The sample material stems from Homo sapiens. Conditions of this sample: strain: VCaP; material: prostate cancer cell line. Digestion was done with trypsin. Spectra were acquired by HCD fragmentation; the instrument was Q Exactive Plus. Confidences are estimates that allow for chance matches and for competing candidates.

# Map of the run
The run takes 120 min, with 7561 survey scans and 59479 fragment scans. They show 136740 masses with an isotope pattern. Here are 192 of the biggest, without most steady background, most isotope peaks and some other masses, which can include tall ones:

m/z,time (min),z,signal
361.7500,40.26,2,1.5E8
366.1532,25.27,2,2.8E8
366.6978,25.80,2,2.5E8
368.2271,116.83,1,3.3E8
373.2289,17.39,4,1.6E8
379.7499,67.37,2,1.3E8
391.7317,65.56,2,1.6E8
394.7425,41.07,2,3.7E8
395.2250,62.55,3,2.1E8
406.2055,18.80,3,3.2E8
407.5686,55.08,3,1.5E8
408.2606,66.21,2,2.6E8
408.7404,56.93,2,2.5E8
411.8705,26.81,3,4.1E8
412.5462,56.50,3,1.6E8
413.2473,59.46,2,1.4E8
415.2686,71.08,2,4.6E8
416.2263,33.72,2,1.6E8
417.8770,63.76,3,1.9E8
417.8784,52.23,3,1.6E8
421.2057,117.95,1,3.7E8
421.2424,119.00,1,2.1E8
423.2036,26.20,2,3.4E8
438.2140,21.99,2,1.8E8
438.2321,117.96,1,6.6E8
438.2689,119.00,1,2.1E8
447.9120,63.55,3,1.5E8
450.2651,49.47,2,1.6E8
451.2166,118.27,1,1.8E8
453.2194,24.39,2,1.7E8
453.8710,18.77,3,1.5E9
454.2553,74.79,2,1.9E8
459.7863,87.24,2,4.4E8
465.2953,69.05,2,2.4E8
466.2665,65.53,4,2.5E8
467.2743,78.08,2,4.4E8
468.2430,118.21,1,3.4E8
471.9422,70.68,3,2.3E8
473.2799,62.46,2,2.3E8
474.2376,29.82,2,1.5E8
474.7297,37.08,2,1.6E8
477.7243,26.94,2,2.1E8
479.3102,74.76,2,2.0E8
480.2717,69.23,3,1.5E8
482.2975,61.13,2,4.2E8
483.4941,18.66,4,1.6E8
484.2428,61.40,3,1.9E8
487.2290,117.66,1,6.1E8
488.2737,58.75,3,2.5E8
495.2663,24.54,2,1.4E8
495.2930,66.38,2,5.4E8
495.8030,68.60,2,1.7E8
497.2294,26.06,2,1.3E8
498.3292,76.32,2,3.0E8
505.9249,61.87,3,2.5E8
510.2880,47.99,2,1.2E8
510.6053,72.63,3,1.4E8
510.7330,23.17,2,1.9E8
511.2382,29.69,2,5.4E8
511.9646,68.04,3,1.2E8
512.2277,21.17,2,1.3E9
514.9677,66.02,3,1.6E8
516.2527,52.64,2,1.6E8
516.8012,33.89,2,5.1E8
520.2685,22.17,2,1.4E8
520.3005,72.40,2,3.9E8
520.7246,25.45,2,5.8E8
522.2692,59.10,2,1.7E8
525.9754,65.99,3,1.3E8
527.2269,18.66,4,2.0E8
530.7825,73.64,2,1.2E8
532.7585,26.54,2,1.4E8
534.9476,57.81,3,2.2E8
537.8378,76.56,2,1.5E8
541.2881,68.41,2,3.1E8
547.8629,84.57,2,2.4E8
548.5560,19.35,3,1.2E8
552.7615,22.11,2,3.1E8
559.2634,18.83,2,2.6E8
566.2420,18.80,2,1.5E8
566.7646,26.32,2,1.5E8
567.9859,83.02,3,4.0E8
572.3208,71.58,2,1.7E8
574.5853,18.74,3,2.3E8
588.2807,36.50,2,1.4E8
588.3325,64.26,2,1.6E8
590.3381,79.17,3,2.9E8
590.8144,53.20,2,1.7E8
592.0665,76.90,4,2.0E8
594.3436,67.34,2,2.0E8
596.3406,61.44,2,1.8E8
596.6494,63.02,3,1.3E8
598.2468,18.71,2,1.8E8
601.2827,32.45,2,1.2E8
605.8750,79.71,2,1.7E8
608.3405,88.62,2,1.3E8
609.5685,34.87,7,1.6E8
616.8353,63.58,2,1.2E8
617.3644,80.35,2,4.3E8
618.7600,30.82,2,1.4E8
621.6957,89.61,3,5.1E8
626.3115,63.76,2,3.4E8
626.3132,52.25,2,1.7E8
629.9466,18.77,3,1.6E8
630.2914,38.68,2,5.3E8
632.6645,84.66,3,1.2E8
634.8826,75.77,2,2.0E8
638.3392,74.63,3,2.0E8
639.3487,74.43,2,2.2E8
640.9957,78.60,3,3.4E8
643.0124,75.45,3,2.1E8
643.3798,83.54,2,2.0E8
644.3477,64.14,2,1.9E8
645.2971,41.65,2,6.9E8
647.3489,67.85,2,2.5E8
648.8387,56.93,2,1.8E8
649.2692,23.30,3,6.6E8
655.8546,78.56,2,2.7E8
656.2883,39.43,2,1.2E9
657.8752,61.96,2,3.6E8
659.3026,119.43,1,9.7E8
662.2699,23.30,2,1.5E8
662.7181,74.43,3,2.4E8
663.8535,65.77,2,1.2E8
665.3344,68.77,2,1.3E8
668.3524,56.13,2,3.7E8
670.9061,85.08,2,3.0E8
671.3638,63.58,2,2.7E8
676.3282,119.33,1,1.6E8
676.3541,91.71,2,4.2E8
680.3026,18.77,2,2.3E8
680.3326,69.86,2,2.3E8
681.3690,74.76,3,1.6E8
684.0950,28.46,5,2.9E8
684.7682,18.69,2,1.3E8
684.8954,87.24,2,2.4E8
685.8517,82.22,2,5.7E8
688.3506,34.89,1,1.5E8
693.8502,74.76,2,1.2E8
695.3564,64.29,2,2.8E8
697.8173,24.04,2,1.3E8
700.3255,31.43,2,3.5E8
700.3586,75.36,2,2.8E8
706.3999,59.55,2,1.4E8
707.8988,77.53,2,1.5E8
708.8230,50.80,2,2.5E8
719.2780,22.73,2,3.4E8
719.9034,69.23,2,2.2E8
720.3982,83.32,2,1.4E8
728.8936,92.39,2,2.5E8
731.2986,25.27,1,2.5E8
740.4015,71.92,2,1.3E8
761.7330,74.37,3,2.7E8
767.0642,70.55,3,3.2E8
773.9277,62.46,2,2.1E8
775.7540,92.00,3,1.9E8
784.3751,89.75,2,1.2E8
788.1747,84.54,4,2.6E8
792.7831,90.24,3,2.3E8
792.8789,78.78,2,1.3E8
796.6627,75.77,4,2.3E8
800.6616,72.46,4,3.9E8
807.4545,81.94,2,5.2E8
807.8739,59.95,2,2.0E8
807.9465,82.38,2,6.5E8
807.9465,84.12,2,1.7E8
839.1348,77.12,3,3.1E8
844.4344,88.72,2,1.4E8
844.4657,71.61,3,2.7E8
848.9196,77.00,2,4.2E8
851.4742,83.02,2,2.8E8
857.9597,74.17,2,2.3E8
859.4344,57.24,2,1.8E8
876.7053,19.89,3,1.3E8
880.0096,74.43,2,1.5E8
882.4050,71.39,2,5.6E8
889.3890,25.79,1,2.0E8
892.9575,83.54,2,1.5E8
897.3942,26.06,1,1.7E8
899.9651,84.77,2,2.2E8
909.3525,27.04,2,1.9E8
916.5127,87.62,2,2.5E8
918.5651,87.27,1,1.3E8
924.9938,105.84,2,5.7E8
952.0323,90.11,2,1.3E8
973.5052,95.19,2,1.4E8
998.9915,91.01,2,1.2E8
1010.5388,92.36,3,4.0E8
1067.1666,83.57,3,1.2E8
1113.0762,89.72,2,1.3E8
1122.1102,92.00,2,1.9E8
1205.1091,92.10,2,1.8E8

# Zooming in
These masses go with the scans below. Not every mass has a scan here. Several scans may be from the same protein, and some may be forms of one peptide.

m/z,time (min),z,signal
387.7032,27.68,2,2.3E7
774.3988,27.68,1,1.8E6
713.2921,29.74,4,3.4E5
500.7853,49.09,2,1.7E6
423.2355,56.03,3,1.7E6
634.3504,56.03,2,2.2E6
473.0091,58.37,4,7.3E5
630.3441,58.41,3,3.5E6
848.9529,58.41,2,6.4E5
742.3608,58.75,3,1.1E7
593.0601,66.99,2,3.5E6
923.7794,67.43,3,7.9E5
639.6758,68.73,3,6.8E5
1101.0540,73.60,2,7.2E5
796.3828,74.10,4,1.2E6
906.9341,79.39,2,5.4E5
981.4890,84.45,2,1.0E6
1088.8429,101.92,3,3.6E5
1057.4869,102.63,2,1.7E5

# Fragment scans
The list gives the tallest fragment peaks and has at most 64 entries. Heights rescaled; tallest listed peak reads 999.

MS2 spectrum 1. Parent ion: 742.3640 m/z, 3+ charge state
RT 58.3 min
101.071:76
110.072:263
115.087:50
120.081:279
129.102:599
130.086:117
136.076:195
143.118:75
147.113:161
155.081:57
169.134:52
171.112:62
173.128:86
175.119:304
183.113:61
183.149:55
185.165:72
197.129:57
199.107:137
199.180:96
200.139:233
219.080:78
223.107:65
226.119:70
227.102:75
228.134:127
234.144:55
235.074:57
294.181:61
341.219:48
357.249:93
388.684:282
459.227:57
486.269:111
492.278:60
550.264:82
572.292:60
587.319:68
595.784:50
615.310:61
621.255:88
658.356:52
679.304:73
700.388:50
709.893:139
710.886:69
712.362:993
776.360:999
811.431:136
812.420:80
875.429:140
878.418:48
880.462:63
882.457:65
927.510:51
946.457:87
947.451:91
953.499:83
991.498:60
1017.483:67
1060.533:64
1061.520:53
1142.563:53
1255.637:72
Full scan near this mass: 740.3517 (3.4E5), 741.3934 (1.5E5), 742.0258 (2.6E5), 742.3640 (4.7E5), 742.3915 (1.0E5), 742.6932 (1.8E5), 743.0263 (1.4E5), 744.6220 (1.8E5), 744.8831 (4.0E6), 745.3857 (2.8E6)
Assignment: VLQGGEQEIQFEDFTNTLR selected as M+1
Certainty: 0.20
Not ruled out: VLQGGEQEIQ[Deamidated]FEDFTNTLR, probability 0.10
Interpreted peaks, taking the likeliest candidate: 101.071 (Imm-Q), 120.081 (Imm-F), 175.119 (y_1), 185.165 (a_2), 341.219 (b_3), 486.269 (y_4-NH3), 587.319 (y_5-NH3), 712.362 (b_7), 1142.563 (y_9)

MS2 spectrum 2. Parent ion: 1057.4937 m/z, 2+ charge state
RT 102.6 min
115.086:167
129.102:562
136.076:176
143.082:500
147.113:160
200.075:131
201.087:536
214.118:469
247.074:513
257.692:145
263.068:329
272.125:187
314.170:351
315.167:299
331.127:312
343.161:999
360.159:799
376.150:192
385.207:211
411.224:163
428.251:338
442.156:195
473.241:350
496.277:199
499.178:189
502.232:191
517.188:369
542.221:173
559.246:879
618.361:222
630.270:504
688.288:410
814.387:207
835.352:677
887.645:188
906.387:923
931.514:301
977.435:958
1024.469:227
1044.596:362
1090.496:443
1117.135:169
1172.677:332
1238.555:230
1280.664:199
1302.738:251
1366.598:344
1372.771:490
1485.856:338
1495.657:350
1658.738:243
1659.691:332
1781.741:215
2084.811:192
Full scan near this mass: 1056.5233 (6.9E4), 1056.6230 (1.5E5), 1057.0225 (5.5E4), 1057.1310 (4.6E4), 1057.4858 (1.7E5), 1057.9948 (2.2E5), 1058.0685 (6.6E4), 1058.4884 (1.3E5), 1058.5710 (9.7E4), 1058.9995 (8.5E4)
Assignment: AAAEIYEEFLAAFEGSD[Dehydrated]GNK
Certainty: 0.65
Not ruled out: AAAEIYEEFLAAFEGS[Dehydrated]DGNK, probability 0.20
Interpreted peaks, taking the likeliest candidate: 115.086 (a_2), 129.102 (y_1-H2O), 136.076 (Imm-Y), 143.082 (b_2), 147.113 (y_1), 201.087 (internal AE), 214.118 (b_3), 272.125 (internal AAE), 314.170 (internal AEI), 315.167 (a_4), 343.161 (b_4), 385.207 (internal AAEI), 502.232 (y_5), 542.221 (y_6-NH3), 559.246 (y_6), 688.288 (y_7), 835.352 (y_8), 906.387 (y_9), 977.435 (y_10), 1024.469 (b_9), 1090.496 (y_11), 1495.657 (y_14), 1658.738 (y_15)

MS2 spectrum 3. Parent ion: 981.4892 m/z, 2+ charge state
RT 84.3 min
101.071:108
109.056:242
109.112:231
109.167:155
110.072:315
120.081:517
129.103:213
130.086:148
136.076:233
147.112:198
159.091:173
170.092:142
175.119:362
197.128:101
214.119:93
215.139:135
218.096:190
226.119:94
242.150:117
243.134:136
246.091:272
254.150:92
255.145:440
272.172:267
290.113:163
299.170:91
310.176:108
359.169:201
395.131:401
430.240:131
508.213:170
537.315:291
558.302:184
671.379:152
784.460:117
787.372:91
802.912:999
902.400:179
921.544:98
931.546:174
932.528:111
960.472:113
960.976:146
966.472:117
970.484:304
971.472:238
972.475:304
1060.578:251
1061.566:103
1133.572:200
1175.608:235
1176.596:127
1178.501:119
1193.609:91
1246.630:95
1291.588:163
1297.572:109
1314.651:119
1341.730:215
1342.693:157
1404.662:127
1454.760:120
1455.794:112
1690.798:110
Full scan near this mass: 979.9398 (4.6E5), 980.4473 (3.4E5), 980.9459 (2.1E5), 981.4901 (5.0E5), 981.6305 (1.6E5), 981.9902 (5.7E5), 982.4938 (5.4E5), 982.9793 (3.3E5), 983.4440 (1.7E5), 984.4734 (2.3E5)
Assignment: [Formyl]-TLDSWRDEFLIQASPR
Certainty: 0.65
Not ruled out: none close
Interpreted peaks: 101.071 (Imm-Q), 120.081 (Imm-F), 159.091 (Imm-W), 175.119 (y_1), 215.139 (a_2), 242.150 (internal IQ), 243.134 (b_2), 255.145 (y_2-NH3), 272.172 (y_2), 430.240 (y_4), 558.302 (y_5), 671.379 (y_6), 784.460 (y_7), 787.372 (b_6), 802.912 (y_13++), 902.400 (b_7), 931.546 (y_8), 972.475 (precursor-H2O++), 1060.578 (y_9), 1175.608 (y_10), 1178.501 (b_9), 1291.588 (b_10), 1404.662 (b_11), 1690.798 (b_14)

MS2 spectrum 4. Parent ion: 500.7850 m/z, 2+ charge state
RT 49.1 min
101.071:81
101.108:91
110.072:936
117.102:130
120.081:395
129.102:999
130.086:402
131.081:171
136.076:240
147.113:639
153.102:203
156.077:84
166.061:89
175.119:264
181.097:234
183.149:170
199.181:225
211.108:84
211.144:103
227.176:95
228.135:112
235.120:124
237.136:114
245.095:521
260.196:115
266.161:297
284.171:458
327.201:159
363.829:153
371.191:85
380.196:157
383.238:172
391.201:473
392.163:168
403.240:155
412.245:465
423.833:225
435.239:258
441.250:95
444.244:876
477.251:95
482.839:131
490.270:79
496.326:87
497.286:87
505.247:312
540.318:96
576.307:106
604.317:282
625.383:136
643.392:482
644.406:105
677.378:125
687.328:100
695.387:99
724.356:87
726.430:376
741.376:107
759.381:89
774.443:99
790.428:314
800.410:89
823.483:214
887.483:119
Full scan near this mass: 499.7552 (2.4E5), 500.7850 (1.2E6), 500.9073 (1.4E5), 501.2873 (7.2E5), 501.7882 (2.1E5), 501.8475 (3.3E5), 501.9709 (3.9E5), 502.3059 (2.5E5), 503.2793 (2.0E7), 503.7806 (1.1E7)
Assignment: IPM[Oxidation]FIVHK
Certainty: 0.99
Not ruled out: none close
Interpreted peaks: 101.108 (Imm-K), 110.072 (Imm-H), 120.081 (Imm-F), 129.102 (y_1-H2O), 130.086 (y_1-NH3), 147.113 (y_1), 183.149 (a_2), 211.144 (b_2), 266.161 (y_2-H2O), 284.171 (y_2), 383.238 (y_3), 392.163 (internal PM[Oxidation]F), 412.245 (y_7-CH4SO++), 441.250 (b_4-CH4SO), 444.244 (y_7++), 477.251 (a_4), 496.326 (y_4), 497.286 (internal FIVH), 505.247 (b_4), 604.317 (internal PM[Oxidation]FIV), 643.392 (y_5), 726.430 (y_6-CH4SO), 741.376 (internal PM[Oxidation]FIVH), 790.428 (y_6), 823.483 (y_7-CH4SO), 887.483 (y_7)

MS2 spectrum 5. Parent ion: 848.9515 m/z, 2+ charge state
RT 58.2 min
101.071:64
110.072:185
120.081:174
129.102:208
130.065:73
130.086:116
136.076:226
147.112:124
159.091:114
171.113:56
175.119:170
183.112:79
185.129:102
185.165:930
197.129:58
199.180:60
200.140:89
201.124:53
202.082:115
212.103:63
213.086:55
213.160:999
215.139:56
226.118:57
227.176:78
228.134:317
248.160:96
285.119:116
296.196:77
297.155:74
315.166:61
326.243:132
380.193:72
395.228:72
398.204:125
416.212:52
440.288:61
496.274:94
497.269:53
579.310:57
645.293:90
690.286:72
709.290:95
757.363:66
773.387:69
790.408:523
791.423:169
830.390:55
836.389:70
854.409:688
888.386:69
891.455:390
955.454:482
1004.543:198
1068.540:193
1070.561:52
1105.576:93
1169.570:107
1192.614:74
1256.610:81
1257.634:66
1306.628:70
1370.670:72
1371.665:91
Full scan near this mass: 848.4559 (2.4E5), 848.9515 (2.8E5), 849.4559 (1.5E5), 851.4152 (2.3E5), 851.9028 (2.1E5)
Assignment: VIINSTITPNM[Oxidation]TFTK selected as M+1
Certainty: 0.98
Not ruled out: none close
Interpreted peaks: 120.081 (Imm-F), 129.102 (y_1-H2O), 130.086 (y_1-NH3), 147.112 (y_1), 185.165 (a_2), 197.129 (internal TI-H2O), 199.180 (internal II-CO), 200.140 (internal IN-CO), 202.082 (internal NS), 212.103 (internal PN), 213.160 (b_2), 215.139 (internal TI), 227.176 (internal II), 228.134 (internal IN), 248.160 (y_2), 297.155 (internal INS-H2O), 315.166 (internal INS), 326.243 (b_3), 395.228 (y_3), 416.212 (internal INST), 440.288 (b_4), 496.274 (y_4), 579.310 (y_5-CH4SO), 757.363 (y_6), 790.408 (y_14-NH3++), 836.389 (y_7-H2O), 854.409 (y_7), 891.455 (y_8-CH4SO), 955.454 (y_8), 1004.543 (y_9-CH4SO), 1068.540 (y_9), 1169.570 (y_10), 1192.614 (y_11-CH4SO), 1256.610 (y_11), 1370.670 (y_12), 1371.665 (y_12 isotope)

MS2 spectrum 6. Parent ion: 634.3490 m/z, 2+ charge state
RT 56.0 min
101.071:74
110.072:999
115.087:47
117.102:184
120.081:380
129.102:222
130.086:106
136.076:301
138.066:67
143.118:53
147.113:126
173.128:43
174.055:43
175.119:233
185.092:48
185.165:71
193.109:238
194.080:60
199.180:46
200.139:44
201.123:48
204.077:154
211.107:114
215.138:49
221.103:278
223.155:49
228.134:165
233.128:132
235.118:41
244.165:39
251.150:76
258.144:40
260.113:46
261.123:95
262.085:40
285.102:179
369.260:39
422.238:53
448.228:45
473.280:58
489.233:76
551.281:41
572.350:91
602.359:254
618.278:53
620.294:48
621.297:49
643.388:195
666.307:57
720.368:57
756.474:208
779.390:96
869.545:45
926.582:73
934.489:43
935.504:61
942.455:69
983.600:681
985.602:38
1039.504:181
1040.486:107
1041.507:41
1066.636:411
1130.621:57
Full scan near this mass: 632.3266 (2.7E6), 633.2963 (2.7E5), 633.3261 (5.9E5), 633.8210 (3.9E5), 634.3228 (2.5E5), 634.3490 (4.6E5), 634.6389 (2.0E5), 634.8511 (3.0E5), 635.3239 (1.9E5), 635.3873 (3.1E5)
Assignment: HM[Oxidation]GGILAVANIR
Certainty: 0.99
Not ruled out: none close
Interpreted peaks: 110.072 (Imm-H), 175.119 (y_1), 221.103 (b_2-CH4SO), 228.134 (internal GGI), 262.085 (internal M[Oxidation]GG), 285.102 (b_2), 448.228 (b_5-CH4SO), 473.280 (y_4), 572.350 (y_5), 643.388 (y_6), 756.474 (y_7), 869.545 (y_8), 926.582 (y_9), 983.600 (y_10), 1066.636 (y_11-CH4SO), 1130.621 (y_11)

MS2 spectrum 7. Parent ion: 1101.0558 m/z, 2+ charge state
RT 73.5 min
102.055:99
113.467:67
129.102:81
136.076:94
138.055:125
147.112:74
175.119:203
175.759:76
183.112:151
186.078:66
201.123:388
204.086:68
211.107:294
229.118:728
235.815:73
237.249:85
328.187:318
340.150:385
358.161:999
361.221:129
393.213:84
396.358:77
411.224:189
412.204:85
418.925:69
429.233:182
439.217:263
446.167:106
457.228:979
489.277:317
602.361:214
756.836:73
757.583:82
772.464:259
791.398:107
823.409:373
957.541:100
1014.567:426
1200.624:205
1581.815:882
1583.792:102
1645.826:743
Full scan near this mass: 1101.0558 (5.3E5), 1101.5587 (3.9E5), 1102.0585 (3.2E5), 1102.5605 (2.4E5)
Assignment: EVEVVPSNM[Oxidation]WGGQGLLGASVR
Certainty: 0.99
Not ruled out: none close
Interpreted peaks: 102.055 (a_1), 175.119 (y_1), 201.123 (a_2), 211.107 (b_2-H2O), 229.118 (b_2), 328.187 (internal VEV), 340.150 (b_3-H2O), 358.161 (b_3), 361.221 (y_3), 429.233 (a_4), 439.217 (b_4-H2O), 446.167 (internal PSNM[Oxidation]), 457.228 (b_4), 489.277 (y_5), 602.361 (y_6), 772.464 (y_8), 823.409 (y_16++), 957.541 (y_10), 1014.567 (y_11), 1581.815 (y_16-CH4SO), 1645.826 (y_16)

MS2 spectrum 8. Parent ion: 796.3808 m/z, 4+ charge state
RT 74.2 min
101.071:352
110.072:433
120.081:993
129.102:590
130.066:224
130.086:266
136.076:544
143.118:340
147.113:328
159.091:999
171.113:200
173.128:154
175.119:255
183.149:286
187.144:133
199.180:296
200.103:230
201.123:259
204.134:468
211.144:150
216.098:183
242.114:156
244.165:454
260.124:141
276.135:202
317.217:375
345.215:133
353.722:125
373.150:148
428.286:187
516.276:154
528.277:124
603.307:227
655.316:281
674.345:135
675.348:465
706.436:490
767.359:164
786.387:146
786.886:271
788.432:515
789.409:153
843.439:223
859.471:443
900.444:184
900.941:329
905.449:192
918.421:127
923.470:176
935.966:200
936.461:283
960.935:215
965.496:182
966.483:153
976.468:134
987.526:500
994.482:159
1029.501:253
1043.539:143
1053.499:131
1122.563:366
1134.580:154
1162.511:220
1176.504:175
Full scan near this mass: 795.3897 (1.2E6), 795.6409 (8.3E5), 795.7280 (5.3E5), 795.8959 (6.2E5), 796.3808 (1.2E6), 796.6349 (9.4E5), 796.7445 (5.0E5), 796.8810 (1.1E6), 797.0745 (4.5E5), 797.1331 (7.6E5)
Assignment: RIEEFLAQFQSLDAETKEEEDASGSQPK
Certainty: 0.99
Not ruled out: none close
Interpreted peaks: 101.071 (Imm-Q), 120.081 (Imm-F), 129.102 (y_1-H2O), 130.086 (y_1-NH3), 147.113 (y_1), 216.098 (internal ASG), 244.165 (y_2), 516.276 (y_5), 528.277 (b_4), 603.307 (y_6), 674.345 (y_7), 675.348 (b_5), 788.432 (b_6), 789.409 (b_13++), 859.471 (b_7), 918.421 (y_9), 960.935 (y_18++), 987.526 (b_8), 1134.580 (b_9), 1162.511 (y_21++), 1176.504 (y_11)

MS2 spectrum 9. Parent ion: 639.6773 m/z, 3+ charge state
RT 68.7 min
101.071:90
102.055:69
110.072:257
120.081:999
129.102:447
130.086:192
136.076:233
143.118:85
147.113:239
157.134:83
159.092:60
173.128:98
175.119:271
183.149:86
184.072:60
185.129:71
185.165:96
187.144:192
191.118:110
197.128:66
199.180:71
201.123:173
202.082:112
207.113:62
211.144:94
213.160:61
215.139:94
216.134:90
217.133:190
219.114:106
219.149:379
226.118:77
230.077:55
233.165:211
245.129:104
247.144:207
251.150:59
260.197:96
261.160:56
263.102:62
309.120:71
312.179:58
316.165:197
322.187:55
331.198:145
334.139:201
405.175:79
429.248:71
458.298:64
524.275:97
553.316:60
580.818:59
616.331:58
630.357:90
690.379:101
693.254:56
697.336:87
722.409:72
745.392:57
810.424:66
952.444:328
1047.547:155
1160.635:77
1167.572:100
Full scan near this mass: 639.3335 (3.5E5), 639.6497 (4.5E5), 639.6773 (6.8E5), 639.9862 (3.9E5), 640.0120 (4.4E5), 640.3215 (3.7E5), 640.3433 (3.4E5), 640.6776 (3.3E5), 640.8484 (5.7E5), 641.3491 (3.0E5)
Assignment: [Formyl]-GGSPFAIVITQQHQIHR
Certainty: 0.65
Not ruled out: none close
Interpreted peaks: 101.071 (Imm-Q), 110.072 (Imm-H), 120.081 (Imm-F), 175.119 (y_1), 202.082 (a_3), 230.077 (b_3), 309.120 (b_4-H2O), 312.179 (y_2), 316.165 (internal PFA), 429.248 (internal PFAI), 524.275 (y_8++), 553.316 (y_4), 580.818 (y_9++), 630.357 (y_10++), 690.379 (y_5), 722.409 (y_12++), 1047.547 (y_8), 1160.635 (y_9)

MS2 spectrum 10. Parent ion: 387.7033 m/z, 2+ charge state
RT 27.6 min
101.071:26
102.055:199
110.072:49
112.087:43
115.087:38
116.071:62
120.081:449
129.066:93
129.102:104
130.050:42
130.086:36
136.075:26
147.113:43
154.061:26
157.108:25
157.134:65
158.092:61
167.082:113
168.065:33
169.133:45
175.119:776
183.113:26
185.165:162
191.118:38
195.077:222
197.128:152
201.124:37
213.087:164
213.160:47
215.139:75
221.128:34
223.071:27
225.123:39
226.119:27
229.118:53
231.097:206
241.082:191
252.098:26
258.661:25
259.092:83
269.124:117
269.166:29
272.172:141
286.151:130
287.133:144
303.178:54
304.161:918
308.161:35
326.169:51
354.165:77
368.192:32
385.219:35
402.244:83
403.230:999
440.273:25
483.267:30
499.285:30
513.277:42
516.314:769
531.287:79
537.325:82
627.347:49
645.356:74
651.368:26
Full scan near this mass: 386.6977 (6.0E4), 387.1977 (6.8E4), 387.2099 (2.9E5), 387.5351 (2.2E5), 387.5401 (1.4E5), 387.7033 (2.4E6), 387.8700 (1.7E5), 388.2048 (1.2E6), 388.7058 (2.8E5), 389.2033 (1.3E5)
Assignment: EELAGQK
Certainty: 0.90
Not ruled out: none close
Interpreted peaks: 101.071 (Imm-Q), 102.055 (a_1), 129.102 (y_1-H2O), 130.086 (y_1-NH3), 147.113 (y_1), 231.097 (a_2), 241.082 (b_2-H2O), 258.661 (y_5++), 259.092 (b_2), 354.165 (b_3-H2O), 385.219 (y_4-H2O), 403.230 (y_4), 499.285 (y_5-NH3), 516.314 (y_5), 627.347 (y_6-H2O), 645.356 (y_6)

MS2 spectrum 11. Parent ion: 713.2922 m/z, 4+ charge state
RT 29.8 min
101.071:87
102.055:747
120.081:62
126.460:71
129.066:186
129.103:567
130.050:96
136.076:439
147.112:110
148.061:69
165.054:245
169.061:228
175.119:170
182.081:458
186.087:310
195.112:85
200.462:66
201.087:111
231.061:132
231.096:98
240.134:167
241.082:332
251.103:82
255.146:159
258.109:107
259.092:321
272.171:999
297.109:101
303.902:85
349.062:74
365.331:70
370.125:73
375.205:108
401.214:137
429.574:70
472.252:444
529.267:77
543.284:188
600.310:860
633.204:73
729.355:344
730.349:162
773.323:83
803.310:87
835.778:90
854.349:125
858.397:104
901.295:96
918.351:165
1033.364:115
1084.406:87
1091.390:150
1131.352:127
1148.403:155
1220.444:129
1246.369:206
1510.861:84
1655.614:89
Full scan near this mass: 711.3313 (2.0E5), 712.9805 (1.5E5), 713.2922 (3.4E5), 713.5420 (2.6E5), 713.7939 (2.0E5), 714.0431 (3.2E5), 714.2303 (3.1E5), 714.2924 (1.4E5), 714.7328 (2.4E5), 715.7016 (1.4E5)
Assignment: GQC[Carbamidomethyl]EDKDEEEKEEQEEEEGAAEPR
Certainty: 0.90
Not ruled out: none close
Interpreted peaks: 101.071 (Imm-Q), 102.055 (Imm-E), 169.061 (b_2-NH3), 175.119 (y_1), 186.087 (b_2), 255.146 (y_2-NH3), 258.109 (internal EGA), 272.171 (y_2), 401.214 (y_3), 472.252 (y_4), 543.284 (y_5), 600.310 (y_6), 729.355 (y_7), 858.397 (y_8), 1091.390 (b_9), 1220.444 (b_10)

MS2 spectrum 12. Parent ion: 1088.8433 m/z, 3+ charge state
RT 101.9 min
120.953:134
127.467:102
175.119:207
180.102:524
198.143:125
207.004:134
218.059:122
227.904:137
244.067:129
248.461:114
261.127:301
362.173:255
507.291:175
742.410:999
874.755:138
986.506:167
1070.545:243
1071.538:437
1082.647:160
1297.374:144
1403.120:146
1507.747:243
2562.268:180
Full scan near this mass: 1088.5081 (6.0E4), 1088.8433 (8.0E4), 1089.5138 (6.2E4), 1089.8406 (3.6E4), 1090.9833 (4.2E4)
Assignment: not identified

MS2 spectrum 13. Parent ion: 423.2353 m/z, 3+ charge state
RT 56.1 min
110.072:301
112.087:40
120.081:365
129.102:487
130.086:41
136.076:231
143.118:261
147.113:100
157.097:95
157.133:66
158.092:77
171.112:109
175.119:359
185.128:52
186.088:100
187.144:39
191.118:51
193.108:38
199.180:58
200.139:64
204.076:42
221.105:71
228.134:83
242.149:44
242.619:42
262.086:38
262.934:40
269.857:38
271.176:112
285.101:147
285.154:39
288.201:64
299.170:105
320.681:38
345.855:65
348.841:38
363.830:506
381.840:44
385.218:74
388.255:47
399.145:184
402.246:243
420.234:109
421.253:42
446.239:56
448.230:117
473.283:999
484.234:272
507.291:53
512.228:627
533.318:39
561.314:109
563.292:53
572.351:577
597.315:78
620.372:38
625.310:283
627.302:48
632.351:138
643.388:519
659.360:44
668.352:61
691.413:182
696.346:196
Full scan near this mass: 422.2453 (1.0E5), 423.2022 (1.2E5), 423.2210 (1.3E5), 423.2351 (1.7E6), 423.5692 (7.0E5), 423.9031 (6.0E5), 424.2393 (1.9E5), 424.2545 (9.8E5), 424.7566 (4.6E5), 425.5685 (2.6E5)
Same neutral mass as scan 6, at another charge and at about the same time. Recurring here: scan 6's b_2, y_1, y_4, y_5 and y_6.
Assignment: HM[Oxidation]GGILAVANIR
Certainty: 0.99
Not ruled out: none close
Interpreted peaks: 110.072 (Imm-H), 112.087 (Imm-R-NH3), 143.118 (internal GI-CO), 157.133 (internal LA-CO), 158.092 (y_1-NH3), 171.112 (internal GI), 175.119 (y_1), 185.128 (internal LA), 186.088 (internal AN), 200.139 (internal NI-CO), 221.105 (b_2-CH4SO), 228.134 (internal NI), 242.149 (internal AVA), 262.086 (internal M[Oxidation]GG), 271.176 (y_2-NH3), 285.101 (b_2), 285.154 (internal VAN), 288.201 (y_2), 299.170 (internal ANI), 385.218 (y_3-NH3), 399.145 (b_4), 402.246 (y_3), 448.230 (b_5-CH4SO), 473.283 (y_4), 484.234 (a_5), 512.228 (b_5), 561.314 (b_6-CH4SO), 572.351 (y_5), 597.315 (a_6), 625.310 (b_6), 632.351 (b_7-CH4SO), 643.388 (y_6), 668.352 (a_7), 696.346 (b_7)

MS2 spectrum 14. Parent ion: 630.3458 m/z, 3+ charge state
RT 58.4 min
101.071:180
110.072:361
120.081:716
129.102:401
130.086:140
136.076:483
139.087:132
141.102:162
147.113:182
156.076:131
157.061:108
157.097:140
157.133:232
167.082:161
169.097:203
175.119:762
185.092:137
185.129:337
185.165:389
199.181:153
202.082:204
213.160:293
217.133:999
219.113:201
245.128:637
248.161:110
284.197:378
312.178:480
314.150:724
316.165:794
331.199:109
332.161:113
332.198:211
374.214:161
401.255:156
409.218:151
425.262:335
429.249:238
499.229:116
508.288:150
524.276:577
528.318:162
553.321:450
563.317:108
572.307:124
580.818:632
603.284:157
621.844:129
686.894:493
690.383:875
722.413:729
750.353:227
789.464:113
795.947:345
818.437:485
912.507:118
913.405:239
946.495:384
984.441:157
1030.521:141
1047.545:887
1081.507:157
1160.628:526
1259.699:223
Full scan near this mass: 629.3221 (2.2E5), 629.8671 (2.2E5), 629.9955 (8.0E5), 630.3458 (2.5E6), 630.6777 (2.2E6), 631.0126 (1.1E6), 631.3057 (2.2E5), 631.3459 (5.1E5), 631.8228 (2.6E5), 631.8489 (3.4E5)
Assignment: GGSPFAIVITQQHQIHR
Certainty: 0.99
Not ruled out: none close
Interpreted peaks: 101.071 (Imm-Q), 110.072 (Imm-H), 120.081 (Imm-F), 157.097 (internal SP-CO), 157.133 (internal AI-CO), 167.082 (internal SP-H2O), 175.119 (y_1), 185.092 (internal SP), 185.129 (internal AI), 185.165 (internal IV-CO), 202.082 (b_3), 213.160 (internal IV), 217.133 (internal PF-CO), 219.113 (internal FA), 245.128 (internal PF), 284.197 (internal AIV), 312.178 (y_2), 314.150 (internal SPF-H2O), 316.165 (internal PFA), 332.161 (internal SPF), 332.198 (internal FAI), 425.262 (y_3), 429.249 (internal PFAI), 499.229 (b_6-H2O), 524.276 (y_8++), 528.318 (internal PFAIV), 553.321 (y_4), 563.317 (y_14+++), 572.307 (y_9-NH3++), 580.818 (y_9++), 621.844 (y_10-NH3++), 686.894 (y_11++), 690.383 (y_5), 722.413 (y_12++), 795.947 (y_13++), 818.437 (y_6), 946.495 (y_7), 1030.521 (y_8-NH3), 1047.545 (y_8), 1160.628 (y_9), 1259.699 (y_10)

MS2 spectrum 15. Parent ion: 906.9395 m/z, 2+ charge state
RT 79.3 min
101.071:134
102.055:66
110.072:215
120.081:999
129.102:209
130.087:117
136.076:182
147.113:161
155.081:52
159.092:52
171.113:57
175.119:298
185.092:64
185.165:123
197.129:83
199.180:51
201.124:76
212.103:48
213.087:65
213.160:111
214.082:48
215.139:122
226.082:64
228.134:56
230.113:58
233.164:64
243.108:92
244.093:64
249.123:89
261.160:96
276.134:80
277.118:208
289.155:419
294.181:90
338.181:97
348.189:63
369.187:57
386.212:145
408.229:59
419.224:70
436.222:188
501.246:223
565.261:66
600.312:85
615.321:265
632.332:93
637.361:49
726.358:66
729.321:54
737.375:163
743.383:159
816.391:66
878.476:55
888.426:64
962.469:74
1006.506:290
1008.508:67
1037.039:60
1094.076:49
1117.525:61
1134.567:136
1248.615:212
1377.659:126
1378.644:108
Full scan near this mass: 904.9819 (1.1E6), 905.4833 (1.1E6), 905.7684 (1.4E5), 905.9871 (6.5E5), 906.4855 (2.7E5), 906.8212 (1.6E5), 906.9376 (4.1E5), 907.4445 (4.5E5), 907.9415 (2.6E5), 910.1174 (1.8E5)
Assignment: [Formyl]-FLFENQTPAHVYYR
Certainty: 0.85
Not ruled out: none close
Interpreted peaks: 101.071 (Imm-Q), 102.055 (Imm-E), 110.072 (Imm-H), 120.081 (Imm-F), 136.076 (Imm-Y), 175.119 (y_1), 212.103 (internal QT-H2O), 226.082 (internal EN-H2O), 230.113 (internal QT), 243.108 (internal NQ), 244.093 (internal EN), 249.123 (internal FE-CO), 261.160 (a_2), 277.118 (internal FE), 289.155 (b_2), 338.181 (y_2), 408.229 (a_3), 436.222 (b_3), 501.246 (y_3), 565.261 (b_4), 600.312 (y_4), 737.375 (y_5), 888.426 (y_7-NH3), 1006.506 (y_8), 1117.525 (y_9-NH3), 1134.567 (y_9), 1248.615 (y_10), 1377.659 (y_11)

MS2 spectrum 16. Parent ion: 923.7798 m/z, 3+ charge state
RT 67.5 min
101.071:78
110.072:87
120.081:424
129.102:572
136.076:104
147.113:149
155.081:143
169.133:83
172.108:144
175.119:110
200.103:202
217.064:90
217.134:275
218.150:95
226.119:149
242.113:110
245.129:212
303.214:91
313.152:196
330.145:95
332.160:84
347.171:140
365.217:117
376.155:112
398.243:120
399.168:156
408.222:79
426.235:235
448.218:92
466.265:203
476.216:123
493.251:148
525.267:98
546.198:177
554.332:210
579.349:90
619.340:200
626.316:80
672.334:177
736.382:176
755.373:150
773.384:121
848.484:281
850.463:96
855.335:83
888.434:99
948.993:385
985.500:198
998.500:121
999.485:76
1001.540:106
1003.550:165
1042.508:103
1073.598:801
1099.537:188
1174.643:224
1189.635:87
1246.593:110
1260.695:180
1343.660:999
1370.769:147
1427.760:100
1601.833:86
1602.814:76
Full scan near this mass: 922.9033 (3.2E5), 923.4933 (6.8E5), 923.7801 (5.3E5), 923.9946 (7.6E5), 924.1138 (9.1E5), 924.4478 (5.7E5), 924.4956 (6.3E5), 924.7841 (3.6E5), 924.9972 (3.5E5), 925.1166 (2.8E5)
Assignment: QAFSM[Oxidation]YEPGSALKPFGGPPGDELTTR
Certainty: 0.90
Not ruled out: none close
Interpreted peaks: 101.071 (a_1), 120.081 (Imm-F), 136.076 (Imm-Y), 172.108 (a_2), 175.119 (y_1), 200.103 (b_2), 242.113 (internal PGS), 313.152 (internal PGSA), 330.145 (b_3-NH3), 347.171 (b_3), 426.235 (internal PGSAL), 493.251 (y_9++), 554.332 (internal PGSALK), 619.340 (y_5), 672.334 (y_13++), 736.382 (y_14++), 773.384 (y_7-H2O), 855.335 (b_7-H2O), 888.434 (y_8), 948.993 (y_19++), 985.500 (y_9), 1042.508 (y_10), 1099.537 (y_11), 1246.593 (y_12), 1343.660 (y_13)
Probable co-eluting peptide: FPSSGPVTPQPTALTFAK [z=2] - 147.113 (y_1), 218.150 (y_2), 245.129 (b_2), 332.160 (b_3), 365.217 (y_3), 466.265 (y_4), 476.216 (b_5), 579.349 (y_5), 848.484 (y_8), 998.500 (b_10), 1073.598 (y_10), 1174.643 (y_11), 1370.769 (y_13)

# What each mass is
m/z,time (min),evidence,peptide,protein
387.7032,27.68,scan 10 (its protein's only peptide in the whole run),EELAGQK,PKD2L1 (rests on one peptide)
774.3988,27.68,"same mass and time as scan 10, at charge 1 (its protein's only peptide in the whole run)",EELAGQK,PKD2L1 (rests on one peptide)
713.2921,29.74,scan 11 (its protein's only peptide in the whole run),GQC[Carbamidomethyl]EDKDEEEKEEQEEEEGAAEPR,CAPN15 (rests on one peptide)
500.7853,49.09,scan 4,IPM[Oxidation]FIVHK,PREP
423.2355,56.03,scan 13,HM[Oxidation]GGILAVANIR,PREP
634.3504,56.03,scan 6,HM[Oxidation]GGILAVANIR,PREP
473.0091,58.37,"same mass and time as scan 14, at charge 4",GGSPFAIVITQQHQIHR,NCOA5
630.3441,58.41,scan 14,GGSPFAIVITQQHQIHR,NCOA5
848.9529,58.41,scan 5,VIINSTITPNM[Oxidation]TFTK selected as M+1,HOMER2
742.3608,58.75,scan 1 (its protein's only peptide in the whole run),VLQGGEQEIQFEDFTNTLR selected as M+1 (only a guess),"PKD2L1, if the peptide is right (rests on one peptide)"
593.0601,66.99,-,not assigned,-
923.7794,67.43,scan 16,QAFSM[Oxidation]YEPGSALKPFGGPPGDELTTR,GIT1
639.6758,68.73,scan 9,[Formyl]-GGSPFAIVITQQHQIHR (uncertain),"NCOA5, if the peptide is right"
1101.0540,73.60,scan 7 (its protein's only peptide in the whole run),EVEVVPSNM[Oxidation]WGGQGLLGASVR,GORASP1 (rests on one peptide)
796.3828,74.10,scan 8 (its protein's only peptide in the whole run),RIEEFLAQFQSLDAETKEEEDASGSQPK,ORC3 (rests on one peptide)
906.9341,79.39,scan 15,[Formyl]-FLFENQTPAHVYYR,U2SURP
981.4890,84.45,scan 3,[Formyl]-TLDSWRDEFLIQASPR (uncertain),"RAB7A, if the peptide is right"
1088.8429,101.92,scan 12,not assigned,-
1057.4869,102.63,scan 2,AAAEIYEEFLAAFEGSD[Dehydrated]GNK (site uncertain),U2SURP

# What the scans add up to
- Scans 2 and 15: 2 peptides of U2 snRNP-associated SURP motif-containing protein (U2SURP, O15042). These scans cover residues 112-131 and 461-474 of its 1029 residues.
- Scans 4, 6 and 13: 2 peptides of Prolyl endopeptidase (PREP, P48147). These scans cover residues 450-457 and 494-505 of its 710 residues.